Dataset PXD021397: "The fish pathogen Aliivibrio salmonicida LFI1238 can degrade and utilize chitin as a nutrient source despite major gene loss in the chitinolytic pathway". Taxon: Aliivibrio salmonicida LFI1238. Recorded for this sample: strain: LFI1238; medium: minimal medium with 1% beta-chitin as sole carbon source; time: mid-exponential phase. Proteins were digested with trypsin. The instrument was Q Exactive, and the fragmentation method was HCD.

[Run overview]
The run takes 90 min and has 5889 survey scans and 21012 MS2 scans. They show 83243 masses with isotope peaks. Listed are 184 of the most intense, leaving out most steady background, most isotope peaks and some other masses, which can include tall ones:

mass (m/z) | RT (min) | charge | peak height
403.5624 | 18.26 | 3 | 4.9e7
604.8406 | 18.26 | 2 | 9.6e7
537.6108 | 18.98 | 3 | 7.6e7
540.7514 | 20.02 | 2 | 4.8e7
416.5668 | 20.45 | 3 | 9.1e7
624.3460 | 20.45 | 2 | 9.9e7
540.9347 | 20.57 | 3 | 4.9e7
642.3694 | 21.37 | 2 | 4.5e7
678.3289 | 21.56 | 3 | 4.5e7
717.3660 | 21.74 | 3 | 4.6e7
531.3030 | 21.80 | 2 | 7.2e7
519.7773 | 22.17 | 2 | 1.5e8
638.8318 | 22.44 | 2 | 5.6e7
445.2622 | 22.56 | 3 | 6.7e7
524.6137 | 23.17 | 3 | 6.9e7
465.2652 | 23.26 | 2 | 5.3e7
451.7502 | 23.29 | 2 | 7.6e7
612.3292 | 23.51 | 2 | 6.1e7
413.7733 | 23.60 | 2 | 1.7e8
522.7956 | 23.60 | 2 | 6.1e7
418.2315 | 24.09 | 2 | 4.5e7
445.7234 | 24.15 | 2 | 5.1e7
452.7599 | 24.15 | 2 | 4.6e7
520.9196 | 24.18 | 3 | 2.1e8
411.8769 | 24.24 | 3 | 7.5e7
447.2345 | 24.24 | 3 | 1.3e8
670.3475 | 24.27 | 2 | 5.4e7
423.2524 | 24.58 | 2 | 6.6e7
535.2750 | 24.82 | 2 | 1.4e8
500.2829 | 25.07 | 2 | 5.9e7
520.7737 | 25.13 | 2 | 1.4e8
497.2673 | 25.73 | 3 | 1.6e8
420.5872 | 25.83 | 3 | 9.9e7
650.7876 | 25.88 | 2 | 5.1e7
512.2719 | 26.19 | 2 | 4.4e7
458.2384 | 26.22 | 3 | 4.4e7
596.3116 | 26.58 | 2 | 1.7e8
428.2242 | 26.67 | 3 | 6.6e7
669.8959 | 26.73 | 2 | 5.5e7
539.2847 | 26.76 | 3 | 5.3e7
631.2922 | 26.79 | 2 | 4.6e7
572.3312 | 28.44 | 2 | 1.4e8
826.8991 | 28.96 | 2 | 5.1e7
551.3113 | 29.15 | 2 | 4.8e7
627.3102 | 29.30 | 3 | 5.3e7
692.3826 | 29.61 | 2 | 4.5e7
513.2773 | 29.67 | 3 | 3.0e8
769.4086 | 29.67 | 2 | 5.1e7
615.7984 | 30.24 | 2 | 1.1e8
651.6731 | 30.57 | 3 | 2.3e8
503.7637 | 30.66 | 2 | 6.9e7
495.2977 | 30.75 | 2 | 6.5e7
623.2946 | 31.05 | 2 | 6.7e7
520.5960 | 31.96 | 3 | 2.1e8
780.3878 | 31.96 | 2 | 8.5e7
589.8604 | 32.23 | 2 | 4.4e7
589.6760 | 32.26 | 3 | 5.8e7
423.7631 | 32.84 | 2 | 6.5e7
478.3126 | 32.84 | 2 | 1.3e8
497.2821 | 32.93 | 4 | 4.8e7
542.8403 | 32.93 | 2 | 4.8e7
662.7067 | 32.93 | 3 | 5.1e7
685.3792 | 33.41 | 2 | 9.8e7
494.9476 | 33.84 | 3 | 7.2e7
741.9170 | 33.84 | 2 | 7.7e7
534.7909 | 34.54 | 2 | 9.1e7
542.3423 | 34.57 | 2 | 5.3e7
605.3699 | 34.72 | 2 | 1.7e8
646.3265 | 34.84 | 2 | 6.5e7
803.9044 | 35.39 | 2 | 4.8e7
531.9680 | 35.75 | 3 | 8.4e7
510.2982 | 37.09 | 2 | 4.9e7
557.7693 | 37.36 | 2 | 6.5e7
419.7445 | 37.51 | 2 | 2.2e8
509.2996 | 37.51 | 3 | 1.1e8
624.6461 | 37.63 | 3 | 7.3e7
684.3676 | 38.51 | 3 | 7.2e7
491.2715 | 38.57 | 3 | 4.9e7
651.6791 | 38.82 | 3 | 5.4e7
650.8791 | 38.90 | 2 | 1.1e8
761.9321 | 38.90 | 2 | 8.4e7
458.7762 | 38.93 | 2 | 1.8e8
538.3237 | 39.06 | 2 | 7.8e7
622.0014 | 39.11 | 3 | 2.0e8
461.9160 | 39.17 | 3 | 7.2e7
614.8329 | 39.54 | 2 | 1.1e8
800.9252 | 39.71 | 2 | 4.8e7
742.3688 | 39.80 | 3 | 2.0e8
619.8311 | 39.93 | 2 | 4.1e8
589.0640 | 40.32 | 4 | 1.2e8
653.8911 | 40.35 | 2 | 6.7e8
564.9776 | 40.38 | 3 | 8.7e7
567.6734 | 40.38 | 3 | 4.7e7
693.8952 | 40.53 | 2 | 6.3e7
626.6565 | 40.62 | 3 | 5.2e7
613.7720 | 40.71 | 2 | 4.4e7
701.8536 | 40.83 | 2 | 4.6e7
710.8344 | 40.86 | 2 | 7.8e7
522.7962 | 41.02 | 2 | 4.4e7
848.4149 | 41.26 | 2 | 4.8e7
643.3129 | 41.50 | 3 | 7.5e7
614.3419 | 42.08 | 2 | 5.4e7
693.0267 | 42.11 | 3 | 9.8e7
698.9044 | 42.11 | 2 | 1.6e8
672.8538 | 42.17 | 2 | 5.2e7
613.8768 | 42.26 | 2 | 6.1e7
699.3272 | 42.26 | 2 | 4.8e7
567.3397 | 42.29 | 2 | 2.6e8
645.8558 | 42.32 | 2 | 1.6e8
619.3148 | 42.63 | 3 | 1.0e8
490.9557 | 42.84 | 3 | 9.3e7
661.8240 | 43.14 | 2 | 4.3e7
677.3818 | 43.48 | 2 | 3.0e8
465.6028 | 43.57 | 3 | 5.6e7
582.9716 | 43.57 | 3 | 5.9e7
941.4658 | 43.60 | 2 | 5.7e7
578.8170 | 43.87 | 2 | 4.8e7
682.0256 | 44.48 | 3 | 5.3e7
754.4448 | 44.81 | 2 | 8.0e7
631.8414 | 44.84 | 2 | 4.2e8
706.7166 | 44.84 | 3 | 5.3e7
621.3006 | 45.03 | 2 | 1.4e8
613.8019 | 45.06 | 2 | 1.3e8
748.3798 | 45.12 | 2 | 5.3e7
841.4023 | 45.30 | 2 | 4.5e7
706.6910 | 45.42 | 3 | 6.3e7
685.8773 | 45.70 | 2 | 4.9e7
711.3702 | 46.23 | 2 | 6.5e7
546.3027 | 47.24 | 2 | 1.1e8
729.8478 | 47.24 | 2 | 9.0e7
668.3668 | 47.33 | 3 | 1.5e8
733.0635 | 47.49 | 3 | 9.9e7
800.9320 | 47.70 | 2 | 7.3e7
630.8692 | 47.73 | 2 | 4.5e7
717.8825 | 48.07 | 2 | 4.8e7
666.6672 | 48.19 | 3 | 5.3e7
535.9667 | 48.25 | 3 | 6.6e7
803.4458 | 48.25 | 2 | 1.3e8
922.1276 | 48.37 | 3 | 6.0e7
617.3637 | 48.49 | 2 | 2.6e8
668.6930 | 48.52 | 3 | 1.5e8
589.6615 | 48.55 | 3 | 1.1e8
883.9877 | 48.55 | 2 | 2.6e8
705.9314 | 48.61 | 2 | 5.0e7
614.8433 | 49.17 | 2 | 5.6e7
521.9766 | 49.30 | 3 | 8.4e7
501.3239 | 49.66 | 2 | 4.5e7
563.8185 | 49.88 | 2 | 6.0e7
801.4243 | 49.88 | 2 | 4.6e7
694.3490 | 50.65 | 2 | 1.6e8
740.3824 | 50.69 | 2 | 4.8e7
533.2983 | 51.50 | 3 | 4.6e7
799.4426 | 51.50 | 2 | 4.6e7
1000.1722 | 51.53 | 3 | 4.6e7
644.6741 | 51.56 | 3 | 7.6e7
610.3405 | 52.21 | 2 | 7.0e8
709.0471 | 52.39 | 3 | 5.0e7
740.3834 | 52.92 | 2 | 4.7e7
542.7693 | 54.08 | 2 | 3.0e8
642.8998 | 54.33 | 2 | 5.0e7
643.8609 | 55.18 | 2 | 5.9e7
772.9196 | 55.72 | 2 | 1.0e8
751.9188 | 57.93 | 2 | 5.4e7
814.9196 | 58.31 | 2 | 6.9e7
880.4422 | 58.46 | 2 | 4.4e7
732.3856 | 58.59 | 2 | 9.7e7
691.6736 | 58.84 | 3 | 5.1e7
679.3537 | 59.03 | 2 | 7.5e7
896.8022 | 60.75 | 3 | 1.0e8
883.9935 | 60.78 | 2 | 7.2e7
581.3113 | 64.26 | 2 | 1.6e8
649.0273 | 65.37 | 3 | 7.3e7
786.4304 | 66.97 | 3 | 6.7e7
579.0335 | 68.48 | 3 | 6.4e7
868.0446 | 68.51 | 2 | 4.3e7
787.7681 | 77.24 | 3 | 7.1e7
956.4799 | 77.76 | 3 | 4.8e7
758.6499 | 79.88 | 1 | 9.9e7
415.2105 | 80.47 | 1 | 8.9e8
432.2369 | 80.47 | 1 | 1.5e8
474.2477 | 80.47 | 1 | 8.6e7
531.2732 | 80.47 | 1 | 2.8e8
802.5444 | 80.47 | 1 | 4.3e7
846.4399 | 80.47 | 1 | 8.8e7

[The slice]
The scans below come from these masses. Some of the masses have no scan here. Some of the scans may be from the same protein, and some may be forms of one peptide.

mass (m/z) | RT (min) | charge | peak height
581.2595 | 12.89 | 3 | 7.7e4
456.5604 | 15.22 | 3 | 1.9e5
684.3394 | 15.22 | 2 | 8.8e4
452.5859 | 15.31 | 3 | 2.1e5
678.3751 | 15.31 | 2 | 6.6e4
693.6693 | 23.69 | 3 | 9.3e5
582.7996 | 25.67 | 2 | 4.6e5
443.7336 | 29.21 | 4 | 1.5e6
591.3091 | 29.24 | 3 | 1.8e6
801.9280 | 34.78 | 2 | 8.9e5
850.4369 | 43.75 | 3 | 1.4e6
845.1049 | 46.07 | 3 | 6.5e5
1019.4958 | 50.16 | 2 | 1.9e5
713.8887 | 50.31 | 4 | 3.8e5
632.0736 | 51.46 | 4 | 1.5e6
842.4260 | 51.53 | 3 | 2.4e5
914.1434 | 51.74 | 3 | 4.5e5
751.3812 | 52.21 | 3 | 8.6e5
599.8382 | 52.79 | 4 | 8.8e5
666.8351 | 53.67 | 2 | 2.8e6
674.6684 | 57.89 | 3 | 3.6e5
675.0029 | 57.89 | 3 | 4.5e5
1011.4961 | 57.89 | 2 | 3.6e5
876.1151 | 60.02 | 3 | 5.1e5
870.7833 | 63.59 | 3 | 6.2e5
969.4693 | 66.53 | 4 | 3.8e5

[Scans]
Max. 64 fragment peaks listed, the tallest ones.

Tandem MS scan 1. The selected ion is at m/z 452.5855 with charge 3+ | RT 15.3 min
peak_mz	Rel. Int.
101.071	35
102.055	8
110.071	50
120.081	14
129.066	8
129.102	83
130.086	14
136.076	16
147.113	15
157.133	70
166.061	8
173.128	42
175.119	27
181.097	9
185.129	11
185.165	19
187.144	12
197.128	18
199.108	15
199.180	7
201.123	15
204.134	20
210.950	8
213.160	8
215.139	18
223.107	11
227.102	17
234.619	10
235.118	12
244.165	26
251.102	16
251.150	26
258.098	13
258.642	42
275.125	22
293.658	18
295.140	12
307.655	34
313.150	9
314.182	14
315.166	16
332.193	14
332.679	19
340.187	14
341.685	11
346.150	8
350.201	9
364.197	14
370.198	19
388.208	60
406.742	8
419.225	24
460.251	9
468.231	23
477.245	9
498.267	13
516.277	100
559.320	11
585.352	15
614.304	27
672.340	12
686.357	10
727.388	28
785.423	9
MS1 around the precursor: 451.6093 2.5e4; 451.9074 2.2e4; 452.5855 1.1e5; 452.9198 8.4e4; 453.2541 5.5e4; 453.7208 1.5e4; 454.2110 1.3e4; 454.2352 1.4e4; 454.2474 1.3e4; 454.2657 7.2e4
Interpreted peaks: y1 +K 147.11, y2 +G 204.13, y3 +Q 332.19, y4 +S 419.23, y5 +P 516.28, y5 2+ 258.64, b2 +IH 251.15, b3 +H 388.21, b5 +PE 614.30, b5 2+ 307.66, b6 +L 727.39, b6 2+ 364.20, y1-H2O 129.10, y1-NH3 130.09, y3-H2O 314.18, y3-NH3 315.17, y5-H2O 498.27, b3-H2O 370.20, internal PSQ-H2O 295.14, internal PSQ 313.15, internal PEL 340.19, internal HPEL 477.25, Imm-Q 101.07, Imm-E 102.06, Imm-H 110.07
Putative peptide: IHHPELLPSQGK (confidence 0.99)
Protein: Ribosomal RNA small subunit methyltransferase E (VSAL_I0549, B6EMV5)

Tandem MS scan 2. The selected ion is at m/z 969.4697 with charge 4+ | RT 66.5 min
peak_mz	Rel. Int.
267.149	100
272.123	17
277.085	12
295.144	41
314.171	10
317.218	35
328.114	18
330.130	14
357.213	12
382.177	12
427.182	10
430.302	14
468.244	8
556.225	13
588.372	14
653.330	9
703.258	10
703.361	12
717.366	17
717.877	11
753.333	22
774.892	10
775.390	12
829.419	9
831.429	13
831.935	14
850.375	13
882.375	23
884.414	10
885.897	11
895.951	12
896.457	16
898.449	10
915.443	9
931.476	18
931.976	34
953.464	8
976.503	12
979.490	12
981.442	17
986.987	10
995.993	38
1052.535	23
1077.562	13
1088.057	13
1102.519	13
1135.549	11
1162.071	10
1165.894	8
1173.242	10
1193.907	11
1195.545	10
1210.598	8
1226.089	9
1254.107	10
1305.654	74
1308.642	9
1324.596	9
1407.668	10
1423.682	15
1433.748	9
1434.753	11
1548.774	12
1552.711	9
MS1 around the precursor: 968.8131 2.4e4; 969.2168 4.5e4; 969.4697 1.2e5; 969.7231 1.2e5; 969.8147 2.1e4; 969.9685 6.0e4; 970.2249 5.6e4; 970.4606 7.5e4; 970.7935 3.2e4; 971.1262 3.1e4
Interpreted peaks: no ion series assigned
Putative peptide: no peptide assigned

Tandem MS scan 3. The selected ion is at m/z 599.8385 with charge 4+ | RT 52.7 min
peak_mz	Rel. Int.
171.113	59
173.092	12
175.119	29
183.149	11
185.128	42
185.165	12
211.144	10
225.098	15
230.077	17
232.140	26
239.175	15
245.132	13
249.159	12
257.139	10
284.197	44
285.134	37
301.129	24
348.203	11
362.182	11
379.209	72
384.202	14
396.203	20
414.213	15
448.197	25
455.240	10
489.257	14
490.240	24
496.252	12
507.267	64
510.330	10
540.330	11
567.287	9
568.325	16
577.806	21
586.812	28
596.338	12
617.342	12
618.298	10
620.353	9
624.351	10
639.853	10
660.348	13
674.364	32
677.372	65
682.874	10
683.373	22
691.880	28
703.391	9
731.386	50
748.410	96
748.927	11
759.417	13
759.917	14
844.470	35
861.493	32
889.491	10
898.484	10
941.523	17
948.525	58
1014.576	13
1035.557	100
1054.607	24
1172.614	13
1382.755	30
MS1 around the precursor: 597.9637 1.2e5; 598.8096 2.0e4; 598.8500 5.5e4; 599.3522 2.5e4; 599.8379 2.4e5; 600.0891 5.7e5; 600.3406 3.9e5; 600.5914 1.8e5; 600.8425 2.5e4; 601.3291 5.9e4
Interpreted peaks: y1 +R 175.12, y2 +G 232.14, y3 +F 379.21, y4 +Q 507.27, y5 +L 620.35, y6 +G 677.37, y7 +A 748.41, y8 +I 861.49, y9 +S 948.53, y10 +S 1035.56, y11 +H 1172.61, y11 2+ 586.81, y13 +PL 1382.76, y13 2+ 691.88, y16 2+ +HYI 898.48, b2 +GI 171.11, b3 +L 284.20, b9 1014.58, y3-NH3 362.18, y4-H2O 489.26, y4-NH3 490.24, y6-NH3 660.35, y7-NH3 731.39, y8-NH3 844.47, y11-H2O 2+ 577.81, y13-H2O 2+ 682.87, y13-NH3 2+ 683.37, b14-H2O 2+ 759.42, internal IP-CO 183.15, internal LA 185.13, internal IP 211.14, internal HS 225.10, internal FH-CO 257.14, internal FH 285.13, internal HY 301.13, internal PLH 348.20, internal VFH 384.20, internal HYI 414.21, internal FHY 448.20, internal AVFH 455.24, b14-H2O 2+ iso1 759.92
Putative peptide: GILAVFHYIPLHSSIAGLQFGR (confidence 0.99)
Protein: Lipopolysaccharide biosynthesis protein RffA (rffA, B6EPD1)

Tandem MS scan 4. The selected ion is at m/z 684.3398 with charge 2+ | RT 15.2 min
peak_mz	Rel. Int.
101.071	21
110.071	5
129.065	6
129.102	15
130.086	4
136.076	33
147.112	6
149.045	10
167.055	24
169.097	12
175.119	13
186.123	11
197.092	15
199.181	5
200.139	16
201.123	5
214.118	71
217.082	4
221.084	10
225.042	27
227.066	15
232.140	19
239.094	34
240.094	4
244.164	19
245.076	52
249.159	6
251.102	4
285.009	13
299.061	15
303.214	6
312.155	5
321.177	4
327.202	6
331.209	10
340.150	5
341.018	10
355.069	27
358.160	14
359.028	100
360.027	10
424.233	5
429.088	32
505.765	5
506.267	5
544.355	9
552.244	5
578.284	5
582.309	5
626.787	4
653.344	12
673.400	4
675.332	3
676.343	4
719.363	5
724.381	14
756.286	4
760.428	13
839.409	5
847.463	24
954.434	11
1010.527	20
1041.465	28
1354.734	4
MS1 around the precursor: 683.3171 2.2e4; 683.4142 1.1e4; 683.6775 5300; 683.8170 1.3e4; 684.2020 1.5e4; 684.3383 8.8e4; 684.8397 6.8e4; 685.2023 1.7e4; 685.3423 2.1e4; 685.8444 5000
Interpreted peaks: y1 +R 175.12, y2 +G 232.14, y3 +V 331.21, y5 +NH 582.31, y6 +A 653.34, y7 +A 724.38, y8 +D 839.41, y9 +D 954.43, y10 +S 1041.47, b2 +VN 214.12, b3 +L 327.20, b2-NH3 197.09, a2 186.12, precursor-H2O 2+ 675.33, Imm-H 110.07
Putative peptide: VNLSDDAANHVGR (confidence 0.99)
Protein: Ribosomal RNA small subunit methyltransferase E (VSAL_I0549, B6EMV5)
Likely also present: EDIYSSEQIRK/2 at m/z 684.34, with y1 147.11, b2 245.08, y2 303.21, b3 358.16, y4 544.36, y5 673.40, y6 760.43, y7 847.46, y8 1010.53

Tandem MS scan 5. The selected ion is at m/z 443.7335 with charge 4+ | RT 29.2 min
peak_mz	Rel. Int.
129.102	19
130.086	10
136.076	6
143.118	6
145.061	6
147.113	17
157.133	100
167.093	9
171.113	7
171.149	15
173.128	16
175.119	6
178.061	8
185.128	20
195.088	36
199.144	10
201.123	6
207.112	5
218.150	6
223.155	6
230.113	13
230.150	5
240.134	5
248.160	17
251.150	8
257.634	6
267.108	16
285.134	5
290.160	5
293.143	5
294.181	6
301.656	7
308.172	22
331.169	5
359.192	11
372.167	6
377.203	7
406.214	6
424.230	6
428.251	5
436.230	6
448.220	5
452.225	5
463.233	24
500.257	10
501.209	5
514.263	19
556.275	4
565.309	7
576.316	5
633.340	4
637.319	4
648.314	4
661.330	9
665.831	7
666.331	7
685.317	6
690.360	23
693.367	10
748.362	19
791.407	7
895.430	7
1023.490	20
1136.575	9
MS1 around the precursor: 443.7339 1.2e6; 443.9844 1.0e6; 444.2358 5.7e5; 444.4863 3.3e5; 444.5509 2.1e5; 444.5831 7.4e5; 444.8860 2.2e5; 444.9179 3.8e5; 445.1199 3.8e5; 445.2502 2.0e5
Interpreted peaks: y1 +K 147.11, y2 +T 248.16, y3 +E 377.20, y4 +H 514.26, y4 2+ 257.63, y5 +F 661.33, y5 2+ 331.17, y6 +S 748.36, y7 +F 895.43, y7 2+ 448.22, y9 +GA 1023.49, y10 +L 1136.58, y11 2+ +H 637.32, y12 2+ +G 665.83, b2 +AL 185.13, y1-H2O 129.10, y1-NH3 130.09, y2-H2O 230.15, y3-H2O 359.19, a2 157.13, internal LG-CO 143.12, internal GS 145.06, internal GH-CO 167.09, internal LG 171.11, internal SI-CO 173.13, internal GH 195.09, internal SI 201.12, internal HL-CO 223.16, internal HL 251.15, internal HE 267.11, internal FH 285.13, internal IGH 308.17, internal SFH 372.17, internal SFHE 501.21, y12 2+ iso1 666.33
Putative peptide: ALGSIGHLGAFSFHETK (confidence 0.99)
Protein: Lipopolysaccharide biosynthesis protein RffA (rffA, B6EPD1)

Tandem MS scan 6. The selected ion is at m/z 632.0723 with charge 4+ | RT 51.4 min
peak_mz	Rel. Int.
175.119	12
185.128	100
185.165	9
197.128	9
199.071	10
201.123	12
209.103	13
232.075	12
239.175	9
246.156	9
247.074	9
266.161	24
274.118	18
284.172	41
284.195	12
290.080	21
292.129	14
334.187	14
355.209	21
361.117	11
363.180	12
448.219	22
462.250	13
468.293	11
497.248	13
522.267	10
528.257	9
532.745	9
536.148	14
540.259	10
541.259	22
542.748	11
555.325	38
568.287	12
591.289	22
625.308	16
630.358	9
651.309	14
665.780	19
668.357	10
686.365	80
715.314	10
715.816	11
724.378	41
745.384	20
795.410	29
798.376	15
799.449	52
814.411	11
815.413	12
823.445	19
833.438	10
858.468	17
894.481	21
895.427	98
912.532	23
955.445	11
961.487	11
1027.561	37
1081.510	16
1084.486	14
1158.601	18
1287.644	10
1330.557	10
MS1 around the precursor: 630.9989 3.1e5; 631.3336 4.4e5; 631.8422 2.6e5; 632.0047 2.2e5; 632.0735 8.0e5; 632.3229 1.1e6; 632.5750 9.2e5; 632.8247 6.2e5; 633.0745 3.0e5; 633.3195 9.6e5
Interpreted peaks: y2 +HK 284.17, y3 +A 355.21, y4 +L 468.29, y5 +S 555.33, y6 +M 686.37, y7 +I 799.45, y8 +L 912.53, y9 +D 1027.56, y10 +M 1158.60, y11 +E 1287.64, b2 +AI 185.13, b3 +V 284.20, y2-H2O 266.16, y6-H2O 668.36, b15-H2O 2+ 798.38, internal YAG 292.13, internal PVH 334.19, internal AC(+57.02)E 361.12, internal PVHY 497.25, internal C(+57.02)EMD 536.15, internal PVHYA 568.29, internal PVHYAG 625.31
Putative peptide: AIVPVHYAGVAC(+57.02)EMDLIMSLAHK (confidence 0.99)
Protein: Lipopolysaccharide biosynthesis protein RffA (rffA, B6EPD1)

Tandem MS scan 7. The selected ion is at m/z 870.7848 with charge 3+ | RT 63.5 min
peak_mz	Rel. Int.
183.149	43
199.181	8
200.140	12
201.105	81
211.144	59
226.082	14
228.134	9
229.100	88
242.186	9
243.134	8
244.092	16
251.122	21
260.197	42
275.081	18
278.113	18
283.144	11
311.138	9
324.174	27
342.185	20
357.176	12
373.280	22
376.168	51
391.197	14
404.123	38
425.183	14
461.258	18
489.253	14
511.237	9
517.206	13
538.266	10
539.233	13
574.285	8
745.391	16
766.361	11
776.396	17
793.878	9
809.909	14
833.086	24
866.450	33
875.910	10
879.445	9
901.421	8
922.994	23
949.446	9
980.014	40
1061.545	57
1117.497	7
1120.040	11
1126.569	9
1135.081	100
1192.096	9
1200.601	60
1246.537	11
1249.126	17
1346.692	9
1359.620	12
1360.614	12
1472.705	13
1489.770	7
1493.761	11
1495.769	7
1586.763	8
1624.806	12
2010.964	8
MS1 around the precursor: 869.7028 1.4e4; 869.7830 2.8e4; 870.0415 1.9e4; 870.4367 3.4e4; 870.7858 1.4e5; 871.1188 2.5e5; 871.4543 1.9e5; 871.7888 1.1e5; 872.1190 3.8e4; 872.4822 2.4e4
Interpreted peaks: y2 +IK 260.20, y3 +L 373.28, y6 +C(+57.02)NE 776.40, y12 1489.77, y12 2+ 745.39, y13 2+ +E 809.91, y14 2+ +L 866.45, y15 2+ +L 922.99, y16 2+ +N 980.01, y17 2+ +Y 1061.55, y18 2+ +F 1135.08, y19 2+ +M 1200.60, y20 2+ +P 1249.13, y20 3+ 833.09, b2 +LP 211.14, b3 +M 342.19, b4 +F 489.25, b6 +YN 766.36, b7 +L 879.45, y2-H2O 242.19, y18-NH3 2+ 1126.57, y19-NH3 2+ 1192.10, b3-H2O 324.17, a2 183.15, a4 461.26, internal NL-CO 200.14, internal PM-CO 201.11, internal NE-H2O 226.08, internal NL 228.13, internal PM 229.10, internal LE 243.13, internal NE 244.09, internal C(+57.02)N 275.08, internal YN 278.11, internal FY-CO 283.14, internal FY 311.14, internal NEL 357.18, internal PMF 376.17, internal YNL 391.20, internal C(+57.02)NE 404.12, internal FYN 425.18, internal C(+57.02)NEL 517.21, internal FYNL 538.27, internal PMFY 539.23
Putative peptide: LPMFYNLLESERELVC(+57.02)NELIK (confidence 0.99)
Protein: Lipopolysaccharide biosynthesis protein RffA (rffA, B6EPD1)

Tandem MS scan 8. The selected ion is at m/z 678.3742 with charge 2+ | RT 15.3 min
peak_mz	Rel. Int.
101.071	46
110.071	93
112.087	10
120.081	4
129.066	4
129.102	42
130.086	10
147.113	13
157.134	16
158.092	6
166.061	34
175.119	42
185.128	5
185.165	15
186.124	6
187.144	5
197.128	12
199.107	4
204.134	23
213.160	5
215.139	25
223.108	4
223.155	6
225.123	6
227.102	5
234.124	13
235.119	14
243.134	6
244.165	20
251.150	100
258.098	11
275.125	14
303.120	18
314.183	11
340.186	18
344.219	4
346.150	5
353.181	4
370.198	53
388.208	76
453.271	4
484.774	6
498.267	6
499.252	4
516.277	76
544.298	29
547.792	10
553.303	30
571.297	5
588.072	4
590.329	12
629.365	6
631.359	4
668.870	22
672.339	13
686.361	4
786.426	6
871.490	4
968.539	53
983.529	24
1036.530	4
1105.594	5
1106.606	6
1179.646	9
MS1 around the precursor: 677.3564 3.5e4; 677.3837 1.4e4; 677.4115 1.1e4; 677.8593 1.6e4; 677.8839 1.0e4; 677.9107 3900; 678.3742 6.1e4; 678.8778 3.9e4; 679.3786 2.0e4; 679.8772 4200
The same neutral mass as scan 1, in a different charge state and at about the same time. Shared peaks include that scan's b2, b3, y1, y2 and y5.
Interpreted peaks: y1 +K 147.11, y2 +G 204.13, y5 +PSQ 516.28, y6 +L 629.37, y8 +EL 871.49, y9 +P 968.54, y9 2+ 484.77, y10 +H 1105.59, y10 2+ 553.30, b2 +IH 251.15, b3 +H 388.21, y1-H2O 129.10, y1-NH3 130.09, y2-H2O 186.12, y3-H2O 314.18, y5-H2O 498.27, y5-NH3 499.25, y10-H2O 2+ 544.30, b3-H2O 370.20, a2 223.16, internal PE-CO 199.11, internal EL-CO 215.14, internal EL-H2O 225.12, internal PE 227.10, internal HP 235.12, internal EL 243.13, internal HH 275.13, internal PEL 340.19, internal PELL 453.27, Imm-Q 101.07, Imm-H 110.07, y10 iso1 1106.61
Putative peptide: IHHPELLPSQGK (confidence 0.99)
Protein: Ribosomal RNA small subunit methyltransferase E (VSAL_I0549, B6EMV5)

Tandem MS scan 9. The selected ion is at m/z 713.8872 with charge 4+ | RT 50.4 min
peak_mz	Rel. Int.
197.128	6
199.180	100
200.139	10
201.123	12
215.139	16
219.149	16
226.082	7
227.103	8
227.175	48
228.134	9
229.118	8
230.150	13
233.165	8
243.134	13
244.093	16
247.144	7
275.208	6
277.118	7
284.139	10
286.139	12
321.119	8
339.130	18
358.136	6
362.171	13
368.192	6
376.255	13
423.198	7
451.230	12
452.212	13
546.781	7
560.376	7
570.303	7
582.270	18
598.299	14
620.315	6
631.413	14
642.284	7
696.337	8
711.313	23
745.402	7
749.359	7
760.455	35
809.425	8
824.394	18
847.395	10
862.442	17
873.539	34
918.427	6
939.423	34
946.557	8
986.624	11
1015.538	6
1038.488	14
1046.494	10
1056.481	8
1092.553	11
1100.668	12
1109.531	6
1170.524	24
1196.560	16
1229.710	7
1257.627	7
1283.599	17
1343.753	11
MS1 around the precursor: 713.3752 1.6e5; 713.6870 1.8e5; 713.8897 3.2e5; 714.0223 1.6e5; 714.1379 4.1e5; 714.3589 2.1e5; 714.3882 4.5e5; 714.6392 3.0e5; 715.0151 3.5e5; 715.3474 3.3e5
Interpreted peaks: y2 +KK 275.21, y3 +T 376.26, y5 +AI 560.38, y6 +A 631.41, y7 +E 760.46, y8 +I 873.54, y9 +L 986.62, y10 +N 1100.67, y11 +E 1229.71, y12 +N 1343.75, b2 +II 227.18, a2 199.18, internal NEN 358.14, internal FVD 362.17, internal VDVH 451.23
Putative peptide: IIFVDVHPETMNINENLIEAAITKK (confidence 0.90)
Protein: Lipopolysaccharide biosynthesis protein RffA (rffA, B6EPD1)
Likely also present: DGLHPTPEAQPWIAEFMAK/3 at m/z 713.35, with b3 286.14, b4 423.20, y6 696.34, y7 809.43, b8 847.40, b9 918.43, b10 1046.49, y9 1092.55

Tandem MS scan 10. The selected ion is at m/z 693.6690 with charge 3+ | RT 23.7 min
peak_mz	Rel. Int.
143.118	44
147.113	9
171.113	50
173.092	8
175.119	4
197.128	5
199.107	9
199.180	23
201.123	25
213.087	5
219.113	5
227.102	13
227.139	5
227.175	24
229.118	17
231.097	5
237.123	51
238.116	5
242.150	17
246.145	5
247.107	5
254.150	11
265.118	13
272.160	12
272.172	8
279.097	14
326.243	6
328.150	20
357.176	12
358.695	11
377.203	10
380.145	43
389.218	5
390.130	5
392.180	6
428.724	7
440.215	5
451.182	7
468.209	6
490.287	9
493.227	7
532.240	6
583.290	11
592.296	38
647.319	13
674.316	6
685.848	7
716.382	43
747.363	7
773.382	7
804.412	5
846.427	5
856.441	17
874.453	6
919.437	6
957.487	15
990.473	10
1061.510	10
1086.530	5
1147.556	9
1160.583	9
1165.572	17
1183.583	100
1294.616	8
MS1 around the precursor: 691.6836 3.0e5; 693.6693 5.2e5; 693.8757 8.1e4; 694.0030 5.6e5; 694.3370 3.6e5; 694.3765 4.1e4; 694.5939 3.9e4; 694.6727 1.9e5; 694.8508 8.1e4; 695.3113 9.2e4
Interpreted peaks: no ion series assigned
Putative peptide: no confident match

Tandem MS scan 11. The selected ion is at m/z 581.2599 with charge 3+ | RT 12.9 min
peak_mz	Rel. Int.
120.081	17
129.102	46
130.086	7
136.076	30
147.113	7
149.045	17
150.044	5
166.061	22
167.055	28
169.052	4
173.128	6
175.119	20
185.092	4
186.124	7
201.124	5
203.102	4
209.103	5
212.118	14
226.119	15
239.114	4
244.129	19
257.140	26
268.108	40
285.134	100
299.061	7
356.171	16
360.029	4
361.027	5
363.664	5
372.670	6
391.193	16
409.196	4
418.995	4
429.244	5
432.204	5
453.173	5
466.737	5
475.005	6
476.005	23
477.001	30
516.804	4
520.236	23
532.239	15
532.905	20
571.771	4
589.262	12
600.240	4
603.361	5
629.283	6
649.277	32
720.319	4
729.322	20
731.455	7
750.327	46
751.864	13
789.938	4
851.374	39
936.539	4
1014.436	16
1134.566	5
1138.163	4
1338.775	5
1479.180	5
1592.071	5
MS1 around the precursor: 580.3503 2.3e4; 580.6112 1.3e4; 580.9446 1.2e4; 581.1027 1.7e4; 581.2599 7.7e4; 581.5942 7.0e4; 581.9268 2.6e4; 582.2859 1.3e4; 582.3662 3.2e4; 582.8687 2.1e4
Interpreted peaks: y1 +R 175.12, y3 +SE 391.19, y4 +E 520.24, y5 +E 649.28, y6 +T 750.33, y7 +T 851.37, y8 +Y 1014.44, y9 2+ +K 571.77, y10 2+ +D 629.28, y12 2+ +AE 729.32, y13 3+ +H 532.24, b2 +FH 285.13, b3 +A 356.17, b5 +ED 600.24, y12-H2O 2+ 720.32, a2 257.14, internal TT-H2O 185.09, internal TT 203.10, internal HA 209.10, internal DK 244.13, internal HAED 453.17, Imm-F 120.08, Imm-Y 136.08
Putative peptide: FHAEDKYTTEESER (confidence 0.99)
Protein: Lipopolysaccharide biosynthesis protein RffA (rffA, B6EPD1)

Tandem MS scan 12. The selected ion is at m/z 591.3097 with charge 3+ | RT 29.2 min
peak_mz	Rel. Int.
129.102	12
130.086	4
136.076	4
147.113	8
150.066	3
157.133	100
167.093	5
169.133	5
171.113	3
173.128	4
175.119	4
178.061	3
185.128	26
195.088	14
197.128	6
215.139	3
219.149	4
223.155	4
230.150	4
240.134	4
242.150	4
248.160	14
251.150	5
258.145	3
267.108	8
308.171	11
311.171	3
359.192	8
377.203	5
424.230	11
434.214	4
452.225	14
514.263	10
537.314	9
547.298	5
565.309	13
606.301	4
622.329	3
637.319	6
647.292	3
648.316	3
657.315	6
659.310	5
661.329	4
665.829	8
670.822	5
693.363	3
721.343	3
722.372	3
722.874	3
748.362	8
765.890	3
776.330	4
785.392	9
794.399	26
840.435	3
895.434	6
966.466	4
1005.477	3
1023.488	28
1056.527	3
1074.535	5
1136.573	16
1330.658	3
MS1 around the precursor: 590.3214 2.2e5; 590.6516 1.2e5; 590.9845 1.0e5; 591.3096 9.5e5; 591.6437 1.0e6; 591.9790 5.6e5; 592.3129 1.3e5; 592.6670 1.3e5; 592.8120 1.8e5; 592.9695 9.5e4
The same neutral mass as scan 5, in a different charge state and at about the same time. Recurring here: scan 5's y4, y5, y6, y7, y9, y10, y11 2+ and y12 2+.
Interpreted peaks: y1 +K 147.11, y2 +T 248.16, y3 +E 377.20, y4 +H 514.26, y5 +F 661.33, y6 +S 748.36, y7 +F 895.43, y8 +A 966.47, y9 +G 1023.49, y10 +L 1136.57, y11 2+ +H 637.32, y12 +G 1330.66, y12 2+ 665.83, y13 2+ +I 722.37, y14 2+ +S 765.89, y15 2+ +G 794.40, b2 +AL 185.13, b3 +G 242.15, y1-H2O 129.10, y1-NH3 130.09, y2-H2O 230.15, y3-H2O 359.19, y9-H2O 1005.48, y12-NH3 2+ 657.32, y15-H2O 2+ 785.39, b4-H2O 311.17, b12-H2O 2+ 547.30, a2 157.13, internal GH-CO 167.09, internal LG 171.11, internal GH 195.09, internal HL-CO 223.16, internal LGS-H2O 240.13, internal HL 251.15, internal LGS 258.15, internal HE 267.11, internal IGH 308.17, y13 2+ iso1 722.87
Putative peptide: ALGSIGHLGAFSFHETK (confidence 0.99)
Protein: Lipopolysaccharide biosynthesis protein RffA (rffA, B6EPD1)

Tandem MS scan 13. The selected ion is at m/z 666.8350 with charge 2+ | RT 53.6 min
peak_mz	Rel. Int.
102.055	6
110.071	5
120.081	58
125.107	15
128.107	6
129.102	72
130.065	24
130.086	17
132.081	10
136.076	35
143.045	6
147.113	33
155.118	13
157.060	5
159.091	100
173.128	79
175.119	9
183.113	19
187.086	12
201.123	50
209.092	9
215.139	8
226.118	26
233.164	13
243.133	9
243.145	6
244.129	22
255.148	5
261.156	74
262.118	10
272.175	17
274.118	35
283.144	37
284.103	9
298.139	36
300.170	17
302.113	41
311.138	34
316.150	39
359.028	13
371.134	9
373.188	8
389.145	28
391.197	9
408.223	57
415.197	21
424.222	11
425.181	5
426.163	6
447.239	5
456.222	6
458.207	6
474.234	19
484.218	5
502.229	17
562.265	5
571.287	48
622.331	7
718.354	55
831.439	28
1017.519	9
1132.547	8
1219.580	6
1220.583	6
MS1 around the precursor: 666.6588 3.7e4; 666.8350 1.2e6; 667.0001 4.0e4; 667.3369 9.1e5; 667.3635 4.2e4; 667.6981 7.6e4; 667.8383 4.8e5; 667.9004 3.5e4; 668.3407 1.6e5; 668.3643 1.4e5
Interpreted peaks: y1 +K 147.11, y2 +N 261.16, y3 +F 408.22, y4 +Y 571.29, y5 +F 718.35, y6 +L 831.44, y7 +W 1017.52, y8 +D 1132.55, y9 +S 1219.58, b2 +LS 201.12, b3 +D 316.15, b4 +W 502.23, y1-H2O 129.10, y1-NH3 130.09, y2-H2O 243.15, y2-NH3 244.13, y3-NH3 391.20, b2-H2O 183.11, b3-H2O 298.14, b4-H2O 484.22, a2 173.13, a4 474.23, internal FN 262.12, internal WL-CO 272.18, internal DW-CO 274.12, internal FY-CO 283.14, internal WL 300.17, internal DW 302.11, internal FY 311.14, internal SDW-H2O 371.13, internal SDW 389.15, internal DWL 415.20, internal LFY 424.22, internal YFN 425.18, internal WLF 447.24, internal FYF 458.21, internal DWLF 562.27, Imm-F 120.08, Imm-Y 136.08, Imm-W 159.09, y9 iso1 1220.58
Putative peptide: LSDWLFYFNK (confidence 0.99)
Protein: Lipopolysaccharide biosynthesis protein RffA (rffA, B6EPD1)

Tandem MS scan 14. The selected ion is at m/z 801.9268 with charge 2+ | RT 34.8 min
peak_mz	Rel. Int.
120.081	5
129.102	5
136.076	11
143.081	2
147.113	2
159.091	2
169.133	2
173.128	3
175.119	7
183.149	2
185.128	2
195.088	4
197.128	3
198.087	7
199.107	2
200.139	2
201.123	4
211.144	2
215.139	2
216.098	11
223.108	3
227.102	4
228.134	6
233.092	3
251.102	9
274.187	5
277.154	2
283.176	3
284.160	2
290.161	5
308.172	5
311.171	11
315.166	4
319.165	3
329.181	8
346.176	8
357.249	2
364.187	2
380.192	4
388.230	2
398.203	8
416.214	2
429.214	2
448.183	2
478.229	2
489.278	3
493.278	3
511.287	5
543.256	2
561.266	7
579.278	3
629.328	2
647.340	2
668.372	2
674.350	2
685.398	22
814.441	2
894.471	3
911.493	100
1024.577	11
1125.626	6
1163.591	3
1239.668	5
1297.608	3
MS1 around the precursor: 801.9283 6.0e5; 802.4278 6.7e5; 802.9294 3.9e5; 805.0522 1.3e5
Interpreted peaks: y1 +R 175.12, y2 +V 274.19, y3 +N 388.23, y4 +T 489.28, y6 +PV 685.40, y7 +E 814.44, y8 +P 911.49, y9 +L 1024.58, y10 +T 1125.63, y11 +N 1239.67, b2 +YS 251.10, b3 +I 364.19, b4 +N 478.23, b5 +T 579.28, y6-NH3 668.37, y8-NH3 894.47, b2-H2O 233.09, b3-H2O 346.18, b5-H2O 561.27, b6-H2O 674.35, a2 223.11, internal PV-CO 169.13, internal SI-CO 173.13, internal LP-CO 183.15, internal PV 197.13, internal NT-H2O 198.09, internal PE-CO 199.11, internal IN-CO 200.14, internal SI 201.12, internal LP 211.14, internal TL 215.14, internal NT 216.10, internal PE 227.10, internal IN 228.13, internal INT-H2O 311.17, internal SIN 315.17, internal INT 329.18, internal SINT 416.21, internal PVTNV 511.29, Imm-Y 136.08
Putative peptide: YSINTLPEPVTNVR (confidence 0.99)
Protein: Ribosomal RNA small subunit methyltransferase E (VSAL_I0549, B6EMV5)

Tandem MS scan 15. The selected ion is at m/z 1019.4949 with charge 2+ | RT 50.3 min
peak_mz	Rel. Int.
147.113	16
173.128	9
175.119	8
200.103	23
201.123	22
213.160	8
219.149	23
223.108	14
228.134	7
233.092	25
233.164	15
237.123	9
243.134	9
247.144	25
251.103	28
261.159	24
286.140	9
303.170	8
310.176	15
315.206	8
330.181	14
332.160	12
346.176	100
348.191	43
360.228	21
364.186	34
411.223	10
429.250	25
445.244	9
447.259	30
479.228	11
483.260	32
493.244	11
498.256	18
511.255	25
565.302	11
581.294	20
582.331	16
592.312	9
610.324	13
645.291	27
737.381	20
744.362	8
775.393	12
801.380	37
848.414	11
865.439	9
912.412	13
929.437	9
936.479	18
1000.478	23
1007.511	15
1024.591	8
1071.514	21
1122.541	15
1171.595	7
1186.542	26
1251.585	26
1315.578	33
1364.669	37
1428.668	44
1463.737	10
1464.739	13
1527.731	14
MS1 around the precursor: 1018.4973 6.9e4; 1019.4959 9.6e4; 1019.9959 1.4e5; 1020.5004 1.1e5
Interpreted peaks: y1 +K 147.11, y2 +Y 310.18, y3 +T 411.22, y4 +S 498.26, y5 +M(+15.99) 645.29, y6 +V 744.36, y7 +G 801.38, y8 +Q 929.44, y9 +A 1000.48, y10 +A 1071.51, y11 +D 1186.54, y12 +E 1315.58, y13 +I 1428.67, y14 +V 1527.73, b2 +YS 251.10, b3 +L 364.19, b4 +F 511.26, b5 +V 610.32, y5-CH4SO 581.29, y7-CH4SO 737.38, y8-CH4SO 865.44, y8-NH3 912.41, y9-CH4SO 936.48, y10-CH4SO 1007.51, y11-CH4SO 1122.54, y12-CH4SO 1251.59, y13-CH4SO 1364.67, y14-CH4SO 1463.74, b2-H2O 233.09, b3-H2O 346.18, b4-H2O 493.24, b5-H2O 592.31, a2 223.11, a4 483.26, a5 582.33, internal SL-CO 173.13, internal AQ 200.10, internal SL 201.12, internal VI 213.16, internal FV-CO 219.15, internal LF-CO 233.16, internal IE 243.13, internal FV 247.14, internal LF 261.16, internal SLF-H2O 330.18, internal SLF 348.19, internal LFV 360.23, internal SLFV 447.26, y14-CH4SO iso1 1464.74
Putative peptide: YSLFVIEDAAQGVM(+15.99)STYK (confidence 0.99)
Protein: Lipopolysaccharide biosynthesis protein RffA (rffA, B6EPD1)

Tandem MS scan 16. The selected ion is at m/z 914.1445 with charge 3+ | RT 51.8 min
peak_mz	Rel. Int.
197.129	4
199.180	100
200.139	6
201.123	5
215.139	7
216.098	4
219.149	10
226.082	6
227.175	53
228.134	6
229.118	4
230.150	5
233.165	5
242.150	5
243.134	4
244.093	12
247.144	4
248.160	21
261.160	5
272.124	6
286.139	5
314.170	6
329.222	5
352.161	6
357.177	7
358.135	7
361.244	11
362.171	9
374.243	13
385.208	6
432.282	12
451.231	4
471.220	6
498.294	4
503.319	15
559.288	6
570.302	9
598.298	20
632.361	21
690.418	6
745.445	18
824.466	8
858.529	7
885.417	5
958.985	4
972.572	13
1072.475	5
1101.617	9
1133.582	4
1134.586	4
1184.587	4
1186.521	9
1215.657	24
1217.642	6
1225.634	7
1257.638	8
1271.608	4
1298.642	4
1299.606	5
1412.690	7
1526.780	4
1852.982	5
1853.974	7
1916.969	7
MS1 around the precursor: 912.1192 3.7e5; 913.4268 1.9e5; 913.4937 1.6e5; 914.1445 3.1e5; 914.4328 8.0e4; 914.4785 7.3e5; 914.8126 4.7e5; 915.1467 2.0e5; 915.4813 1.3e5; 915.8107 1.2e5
Interpreted peaks: y2 +TK 248.16, y3 +I 361.24, y4 +A 432.28, y5 +A 503.32, y6 +E 632.36, y7 +I 745.45, y8 +L 858.53, y9 +N 972.57, y10 +E 1101.62, y11 +N 1215.66, y17 1916.97, y17 2+ 958.99, y22 2+ 1257.64, b2 +II 227.18, b3 +F 374.24, b7 824.47, b11 1298.64, b12 +N 1412.69, y2-H2O 230.15, y22-CH4SO 2+ 1225.63, a2 199.18, internal IT-H2O 197.13, internal NI-CO 200.14, internal IT 215.14, internal NE-CO 216.10, internal FV-CO 219.15, internal NE-H2O 226.08, internal NI 228.13, internal IF-CO 233.17, internal IE 243.13, internal NE 244.09, internal FV 247.14, internal IF 261.16, internal EAA 272.12, internal VDV 314.17, internal DVH 352.16, internal INE 357.18, internal NEN 358.14, internal FVD 362.17, internal IEAA 385.21, internal VDVH 451.23, internal NINE 471.22
Putative peptide: IIFVDVHPETM(+15.99)NINENLIEAAITK (confidence 0.99)
Protein: Lipopolysaccharide biosynthesis protein RffA (rffA, B6EPD1)

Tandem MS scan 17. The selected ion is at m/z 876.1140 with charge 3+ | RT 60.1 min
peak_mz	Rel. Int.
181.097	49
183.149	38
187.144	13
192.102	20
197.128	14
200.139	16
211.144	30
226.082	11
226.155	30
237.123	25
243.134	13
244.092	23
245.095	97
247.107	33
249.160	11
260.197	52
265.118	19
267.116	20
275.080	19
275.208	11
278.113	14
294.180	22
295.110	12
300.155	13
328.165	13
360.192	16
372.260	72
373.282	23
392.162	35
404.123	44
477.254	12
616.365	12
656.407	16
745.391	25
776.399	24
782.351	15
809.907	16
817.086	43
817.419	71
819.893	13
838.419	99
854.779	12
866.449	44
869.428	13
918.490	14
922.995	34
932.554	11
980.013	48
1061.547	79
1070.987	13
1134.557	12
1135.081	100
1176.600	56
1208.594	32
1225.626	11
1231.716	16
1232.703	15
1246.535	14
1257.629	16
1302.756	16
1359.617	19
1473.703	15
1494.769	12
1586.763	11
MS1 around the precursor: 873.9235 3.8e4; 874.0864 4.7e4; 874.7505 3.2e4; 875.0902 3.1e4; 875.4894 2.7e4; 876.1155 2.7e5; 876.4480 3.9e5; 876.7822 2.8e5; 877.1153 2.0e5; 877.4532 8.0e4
Against scan 7, this peptide measures about 15.99 Da heavier. The peaks in common include scan 7's y6, y12 2+, y13 2+, y14 2+, y15 2+, y16 2+, y17 2+ and y18 2+. Shifted by that mass, divided by the ion's charge: that scan's b6 to 782.35, y19 2+ to 1208.59, y20 3+ to 838.42.
Interpreted peaks: y2 +IK 260.20, y3 +L 373.28, y3 2+ 187.14, y5 +NE 616.37, y6 +C(+57.02) 776.40, y12 2+ 745.39, y13 2+ +E 809.91, y14 2+ +L 866.45, y15 2+ +L 923.00, y16 2+ +N 980.01, y17 2+ +Y 1061.55, y18 2+ +F 1135.08, y19 2+ +M(+15.99) 1208.59, y20 3+ +P 838.42, b2 +LP 211.14, b6 782.35, b13 2+ 819.89, y19-CH4SO 2+ 1176.60, b3-CH4SO 294.18, a2 183.15, precursor-CH4SO 3+ 854.78, internal PM(+15.99)F 392.16, internal C(+57.02)NE 404.12
Putative peptide: LPM(+15.99)FYNLLESERELVC(+57.02)NELIK (confidence 0.99)
Protein: Lipopolysaccharide biosynthesis protein RffA (rffA, B6EPD1)

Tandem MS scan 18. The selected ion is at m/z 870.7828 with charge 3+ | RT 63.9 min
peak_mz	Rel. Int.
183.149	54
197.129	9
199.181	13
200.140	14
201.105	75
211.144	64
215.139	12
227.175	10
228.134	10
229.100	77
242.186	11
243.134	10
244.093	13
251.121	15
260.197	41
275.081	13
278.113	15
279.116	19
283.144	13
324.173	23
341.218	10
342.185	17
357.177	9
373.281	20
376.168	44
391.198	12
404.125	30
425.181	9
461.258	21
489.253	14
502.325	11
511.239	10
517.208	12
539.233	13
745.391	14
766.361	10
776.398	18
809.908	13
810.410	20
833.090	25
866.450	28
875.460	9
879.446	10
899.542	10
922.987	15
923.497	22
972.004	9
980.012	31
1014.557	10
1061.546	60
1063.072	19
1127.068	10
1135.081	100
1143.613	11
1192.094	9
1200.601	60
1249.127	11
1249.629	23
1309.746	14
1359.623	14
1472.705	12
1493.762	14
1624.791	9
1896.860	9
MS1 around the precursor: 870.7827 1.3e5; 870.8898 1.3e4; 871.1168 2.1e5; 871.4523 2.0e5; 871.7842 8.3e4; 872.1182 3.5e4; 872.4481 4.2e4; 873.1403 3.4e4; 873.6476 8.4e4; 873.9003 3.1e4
Same precursor as scan 7 and at about the same time. Recurring here: that scan's y14 2+, y15 2+, y16 2+, y17 2+, y18 2+, y19 2+, y20 2+ and y20 3+.
Interpreted peaks: y2 +IK 260.20, y3 +L 373.28, y4 +E 502.33, y6 +C(+57.02)N 776.40, y7 +V 875.46, y12 2+ 745.39, y13 2+ +E 809.91, y14 2+ +L 866.45, y15 2+ +L 922.99, y16 2+ +N 980.01, y17 2+ +Y 1061.55, y18 2+ +F 1135.08, y19 2+ +M 1200.60, y20 2+ +P 1249.13, y20 3+ 833.09, b2 +LP 211.14, b3 +M 342.19, b4 +F 489.25, b6 +YN 766.36, b7 +L 879.45, y2-H2O 242.19, y19-NH3 2+ 1192.09, b3-H2O 324.17, a2 183.15, a4 461.26, internal LL-CO 199.18, internal NL-CO 200.14, internal PM-CO 201.11, internal LE-CO 215.14, internal LL 227.18, internal NL 228.13, internal PM 229.10, internal LE 243.13, internal NE 244.09, internal MF-CO 251.12, internal C(+57.02)N 275.08, internal YN 278.11, internal MF 279.12, internal NLL 341.22, internal NEL 357.18, internal PMF 376.17, internal YNL 391.20, internal C(+57.02)NE 404.13, internal FYN 425.18, internal C(+57.02)NEL 517.21, internal PMFY 539.23, y13 2+ iso1 810.41, y15 2+ iso1 923.50, y20 2+ iso1 1249.63
Putative peptide: LPMFYNLLESERELVC(+57.02)NELIK (confidence 0.99)
Protein: Lipopolysaccharide biosynthesis protein RffA (rffA, B6EPD1)

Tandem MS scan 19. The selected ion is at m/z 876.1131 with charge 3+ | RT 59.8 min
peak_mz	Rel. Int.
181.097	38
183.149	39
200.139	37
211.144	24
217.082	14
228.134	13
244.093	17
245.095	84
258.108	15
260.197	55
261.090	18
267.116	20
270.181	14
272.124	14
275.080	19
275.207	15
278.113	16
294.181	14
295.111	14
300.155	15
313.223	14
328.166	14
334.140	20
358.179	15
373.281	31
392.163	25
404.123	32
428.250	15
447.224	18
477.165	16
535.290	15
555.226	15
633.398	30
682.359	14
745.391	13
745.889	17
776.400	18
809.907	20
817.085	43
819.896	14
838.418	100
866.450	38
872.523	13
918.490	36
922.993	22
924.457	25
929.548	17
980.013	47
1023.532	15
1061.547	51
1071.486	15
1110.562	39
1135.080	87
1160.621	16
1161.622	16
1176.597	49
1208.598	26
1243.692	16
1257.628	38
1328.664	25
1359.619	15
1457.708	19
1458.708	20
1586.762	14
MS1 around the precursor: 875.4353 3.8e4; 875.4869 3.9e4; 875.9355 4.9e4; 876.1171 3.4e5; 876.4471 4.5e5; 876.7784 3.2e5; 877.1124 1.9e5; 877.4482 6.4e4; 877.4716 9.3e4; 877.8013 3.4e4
Same precursor as scan 17 and at about the same time. Recurring here: scan 17's y13 2+, y14 2+, y15 2+, y16 2+, y17 2+, y18 2+, y19 2+ and y20 3+.
Interpreted peaks: y2 +IK 260.20, y3 +L 373.28, y6 +C(+57.02)NE 776.40, y12 2+ 745.39, y13 2+ +E 809.91, y14 2+ +L 866.45, y15 2+ +L 922.99, y16 2+ +N 980.01, y17 2+ +Y 1061.55, y18 2+ +F 1135.08, y19 2+ +M(+15.99) 1208.60, y20 3+ +P 838.42, b2 +LP 211.14, b3 +M(+15.99) 358.18, b13 2+ 819.90, y19-CH4SO 2+ 1176.60, b3-CH4SO 294.18, a2 183.15, internal PM(+15.99)F 392.16, internal C(+57.02)NE 404.12, internal PM(+15.99)FY 555.23, y12 2+ iso1 745.89
Putative peptide: LPM(+15.99)FYNLLESERELVC(+57.02)NELIK (confidence 0.99)
Protein: Lipopolysaccharide biosynthesis protein RffA (rffA, B6EPD1)

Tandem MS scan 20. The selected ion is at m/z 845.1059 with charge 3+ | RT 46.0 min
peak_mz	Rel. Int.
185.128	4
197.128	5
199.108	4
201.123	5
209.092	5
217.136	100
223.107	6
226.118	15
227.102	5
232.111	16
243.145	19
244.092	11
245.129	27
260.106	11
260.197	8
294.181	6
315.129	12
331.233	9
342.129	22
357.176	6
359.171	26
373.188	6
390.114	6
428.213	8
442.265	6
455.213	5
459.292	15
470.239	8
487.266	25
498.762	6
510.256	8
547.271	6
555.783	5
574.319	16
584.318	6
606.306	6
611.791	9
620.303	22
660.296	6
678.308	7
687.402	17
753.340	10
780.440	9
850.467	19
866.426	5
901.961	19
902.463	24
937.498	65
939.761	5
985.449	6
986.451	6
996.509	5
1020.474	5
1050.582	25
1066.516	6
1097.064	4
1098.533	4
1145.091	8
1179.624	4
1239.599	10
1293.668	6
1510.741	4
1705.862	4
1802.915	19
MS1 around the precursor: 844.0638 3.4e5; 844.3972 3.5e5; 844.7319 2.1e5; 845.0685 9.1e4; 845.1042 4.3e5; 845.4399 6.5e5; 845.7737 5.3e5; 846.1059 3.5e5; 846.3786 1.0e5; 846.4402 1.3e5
Interpreted peaks: y2 +IK 260.20, y3 +A 331.23, y4 +Q 459.29, y5 +D 574.32, y6 +I 687.40, y7 +Y 850.47, y8 +S 937.50, y9 +I 1050.58, y10 +E 1179.62, y11 +N 1293.67, y15 1705.86, y16 +P 1802.92, y16 2+ 901.96, y20 2+ 1145.09, b2 +MI 245.13, y4-NH3 442.27, a2 217.14, internal AI 185.13, internal PV 197.13, internal VT 201.12, internal NK 243.15, internal NE 244.09, internal PPV 294.18, internal DQA 315.13, internal NEI 357.18, internal PFN 359.17, internal IDQA 428.21, internal PFNK 487.27, internal PPVTD 510.26, internal PFNKP 584.32, y16 2+ iso1 902.46
Putative peptide: MIPFNKPPVTDNEISYIDQAIK (confidence 0.99)
Protein: Lipopolysaccharide biosynthesis protein RffA (rffA, B6EPD1)

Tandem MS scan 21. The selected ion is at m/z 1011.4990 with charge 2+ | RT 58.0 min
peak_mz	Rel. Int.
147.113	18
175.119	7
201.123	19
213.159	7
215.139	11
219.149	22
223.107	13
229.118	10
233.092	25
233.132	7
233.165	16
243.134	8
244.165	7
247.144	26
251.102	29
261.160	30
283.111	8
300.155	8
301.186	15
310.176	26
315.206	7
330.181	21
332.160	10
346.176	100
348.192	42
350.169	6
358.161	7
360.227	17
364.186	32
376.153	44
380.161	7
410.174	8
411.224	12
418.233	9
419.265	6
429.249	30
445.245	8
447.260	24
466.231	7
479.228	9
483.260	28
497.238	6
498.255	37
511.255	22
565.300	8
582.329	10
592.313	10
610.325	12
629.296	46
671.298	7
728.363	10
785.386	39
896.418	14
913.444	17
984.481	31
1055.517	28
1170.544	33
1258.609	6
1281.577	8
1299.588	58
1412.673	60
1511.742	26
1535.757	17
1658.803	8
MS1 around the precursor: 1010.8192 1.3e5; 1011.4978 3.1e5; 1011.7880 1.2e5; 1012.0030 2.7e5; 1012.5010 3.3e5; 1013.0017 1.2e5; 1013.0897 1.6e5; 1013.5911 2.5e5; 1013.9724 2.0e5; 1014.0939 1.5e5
Compared with scan 15, the neutral mass is about 15.99 Da lighter. The peaks in common include that scan's b2, b3, b4, b5, y1, y2, y3 and y4. Shifted by that mass: that scan's y5 to 629.30, y6 to 728.36, y7 to 785.39, y8 to 913.44, y9 to 984.48.
Interpreted peaks: y1 +K 147.11, y2 +Y 310.18, y3 +T 411.22, y4 +S 498.26, y5 +M 629.30, y6 +V 728.36, y7 +G 785.39, y8 +Q 913.44, y9 +A 984.48, y10 +A 1055.52, y11 +D 1170.54, y12 +E 1299.59, y13 +I 1412.67, y14 +V 1511.74, y15 +F 1658.80, b2 +YS 251.10, b3 +L 364.19, b4 +F 511.26, b5 +V 610.33, y8-NH3 896.42, y12-H2O 1281.58, b2-H2O 233.09, b3-H2O 346.18, b5-H2O 592.31, a2 223.11, a4 483.26, a5 582.33, internal SL 201.12, internal VI 213.16, internal IE-CO 215.14, internal FV-CO 219.15, internal LF-CO 233.17, internal IE 243.13, internal FV 247.14, internal LF 261.16, internal SLF-H2O 330.18, internal SLF 348.19, internal IED 358.16, internal LFV 360.23, internal SLFV 447.26
Putative peptide: YSLFVIEDAAQGVMSTYK (confidence 0.99)
Protein: Lipopolysaccharide biosynthesis protein RffA (rffA, B6EPD1)

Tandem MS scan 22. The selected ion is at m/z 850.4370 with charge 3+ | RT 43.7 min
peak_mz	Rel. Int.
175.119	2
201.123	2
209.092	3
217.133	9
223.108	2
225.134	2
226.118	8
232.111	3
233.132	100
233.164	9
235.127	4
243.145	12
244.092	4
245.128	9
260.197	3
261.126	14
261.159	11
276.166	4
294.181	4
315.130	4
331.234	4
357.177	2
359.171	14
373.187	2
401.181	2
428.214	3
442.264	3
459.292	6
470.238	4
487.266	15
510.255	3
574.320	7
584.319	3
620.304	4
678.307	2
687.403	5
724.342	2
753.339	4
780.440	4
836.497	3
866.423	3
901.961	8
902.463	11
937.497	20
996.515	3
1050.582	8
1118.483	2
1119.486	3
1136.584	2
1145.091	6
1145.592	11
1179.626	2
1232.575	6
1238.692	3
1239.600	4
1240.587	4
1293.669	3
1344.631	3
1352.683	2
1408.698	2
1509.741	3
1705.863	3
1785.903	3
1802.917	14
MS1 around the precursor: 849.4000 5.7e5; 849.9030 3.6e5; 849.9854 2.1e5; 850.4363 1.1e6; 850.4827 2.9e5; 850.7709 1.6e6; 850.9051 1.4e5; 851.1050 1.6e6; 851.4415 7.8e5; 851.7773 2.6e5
Relative to scan 20, the neutral mass is about 15.99 Da heavier. Recurring here: scan 20's y8, y9, y10, y11, y15, y16, y16 2+ and y20 2+. Moved by the same mass: that scan's b2 to 261.13.
Interpreted peaks: y2 +IK 260.20, y3 +A 331.23, y4 +Q 459.29, y5 +D 574.32, y6 +I 687.40, y8 +SY 937.50, y9 +I 1050.58, y10 +E 1179.63, y11 +N 1293.67, y12 +D 1408.70, y13 +T 1509.74, y15 +PV 1705.86, y16 +P 1802.92, y16 2+ 901.96, y20 2+ 1145.09, b2 +M(+15.99)I 261.13, y4-NH3 442.26, y16-NH3 1785.90, y20-NH3 2+ 1136.58, b3-CH4SO 294.18, b7-CH4SO 780.44, b11-NH3 1239.60, b11-NH3 2+ 620.30, a2 233.13, internal VT 201.12, internal PF-CO 217.13, internal NK 243.15, internal NE 244.09, internal PF 245.13, internal DQA 315.13, internal NEI 357.18, internal PFN 359.17, internal IDQA 428.21, internal PFNK 487.27, internal PPVTD 510.26, internal PFNKP 584.32, y16 2+ iso1 902.46, y20 2+ iso1 1145.59
Putative peptide: M(+15.99)IPFNKPPVTDNEISYIDQAIK (confidence 0.99)
Protein: Lipopolysaccharide biosynthesis protein RffA (rffA, B6EPD1)

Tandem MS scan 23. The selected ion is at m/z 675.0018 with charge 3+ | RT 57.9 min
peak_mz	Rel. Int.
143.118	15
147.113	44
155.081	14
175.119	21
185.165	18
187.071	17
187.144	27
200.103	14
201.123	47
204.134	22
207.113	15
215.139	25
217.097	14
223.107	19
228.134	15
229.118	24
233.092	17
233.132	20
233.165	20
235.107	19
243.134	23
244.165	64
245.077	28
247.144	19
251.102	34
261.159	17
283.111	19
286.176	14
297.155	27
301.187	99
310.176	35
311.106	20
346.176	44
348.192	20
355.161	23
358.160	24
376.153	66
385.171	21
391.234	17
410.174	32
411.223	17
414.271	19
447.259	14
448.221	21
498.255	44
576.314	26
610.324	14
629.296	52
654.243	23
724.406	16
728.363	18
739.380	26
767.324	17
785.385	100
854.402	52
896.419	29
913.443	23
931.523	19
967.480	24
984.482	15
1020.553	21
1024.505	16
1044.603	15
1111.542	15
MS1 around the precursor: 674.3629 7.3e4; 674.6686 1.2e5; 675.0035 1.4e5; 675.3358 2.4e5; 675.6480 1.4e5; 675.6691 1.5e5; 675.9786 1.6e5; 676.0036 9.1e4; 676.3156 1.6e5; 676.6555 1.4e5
Interpreted peaks: y1 +K 147.11, y2 +Y 310.18, y3 +T 411.22, y4 +S 498.26, y5 +M 629.30, y6 +V 728.36, y7 +G 785.39, y8 +Q 913.44, y9 +A 984.48, b2 +YS 251.10, b5 +LFV 610.32, b8 +IED 967.48, y8-NH3 896.42, y8-H2O 2+ 448.22, b2-H2O 233.09, b3-H2O 346.18, a2 223.11, internal SLF 348.19, internal IED 358.16, internal SLFV 447.26
Putative peptide: YSLFVIEDAAQGVMSTYK as its M+1 isotope (confidence 0.99)
Protein: Lipopolysaccharide biosynthesis protein RffA (rffA, B6EPD1)

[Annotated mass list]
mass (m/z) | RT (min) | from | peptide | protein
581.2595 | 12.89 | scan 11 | FHAEDKYTTEESER | rffA
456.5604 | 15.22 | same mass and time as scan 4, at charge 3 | VNLSDDAANHVGR | Ribosomal RNA small subunit methyltransferase E (B6EMV5)
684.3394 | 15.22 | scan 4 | VNLSDDAANHVGR | Ribosomal RNA small subunit methyltransferase E (B6EMV5)
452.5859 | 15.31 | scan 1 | IHHPELLPSQGK | Ribosomal RNA small subunit methyltransferase E (B6EMV5)
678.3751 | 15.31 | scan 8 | IHHPELLPSQGK | Ribosomal RNA small subunit methyltransferase E (B6EMV5)
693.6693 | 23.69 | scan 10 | unassigned | -
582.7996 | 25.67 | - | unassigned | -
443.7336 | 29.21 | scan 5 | ALGSIGHLGAFSFHETK | rffA
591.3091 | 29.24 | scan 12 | ALGSIGHLGAFSFHETK | rffA
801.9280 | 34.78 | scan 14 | YSINTLPEPVTNVR | Ribosomal RNA small subunit methyltransferase E (B6EMV5)
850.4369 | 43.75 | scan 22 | M(+15.99)IPFNKPPVTDNEISYIDQAIK | rffA
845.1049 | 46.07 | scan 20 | MIPFNKPPVTDNEISYIDQAIK | rffA
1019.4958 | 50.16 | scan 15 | YSLFVIEDAAQGVM(+15.99)STYK | rffA
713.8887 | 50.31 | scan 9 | IIFVDVHPETMNINENLIEAAITKK | rffA
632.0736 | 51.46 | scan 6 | AIVPVHYAGVAC(+57.02)EMDLIMSLAHK | rffA
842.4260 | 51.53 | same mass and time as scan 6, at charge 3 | AIVPVHYAGVAC(+57.02)EMDLIMSLAHK | rffA
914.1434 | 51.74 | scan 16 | IIFVDVHPETM(+15.99)NINENLIEAAITK | rffA
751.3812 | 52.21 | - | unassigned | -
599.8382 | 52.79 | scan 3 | GILAVFHYIPLHSSIAGLQFGR | rffA
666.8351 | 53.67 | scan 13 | LSDWLFYFNK | rffA
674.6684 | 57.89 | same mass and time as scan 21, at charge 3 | YSLFVIEDAAQGVMSTYK | rffA
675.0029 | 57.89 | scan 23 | YSLFVIEDAAQGVMSTYK as its M+1 isotope | rffA
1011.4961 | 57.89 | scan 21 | YSLFVIEDAAQGVMSTYK | rffA
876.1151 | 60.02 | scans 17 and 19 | LPM(+15.99)FYNLLESERELVC(+57.02)NELIK | rffA
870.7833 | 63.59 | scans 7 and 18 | LPMFYNLLESERELVC(+57.02)NELIK | rffA
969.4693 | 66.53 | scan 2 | unassigned | -

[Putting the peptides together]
- Scans 1, 4, 8 and 14: 3 peptides of Ribosomal RNA small subunit methyltransferase E (VSAL_I0549, B6EMV5). These scans cover residues 6-30 and 177-190 of its 243 residues.
- Scans 3, 5, 6, 7, 9, 11, 12, 13, 15, 16, 17, 18, 19, 20, 21, 22 and 23: 10 peptides of Lipopolysaccharide biosynthesis protein RffA (rffA, B6EPD1). These scans cover residues 1-22, 95-119, 122-162, 165-181, 258-267, 314-349 and 353-373 of its 380 residues.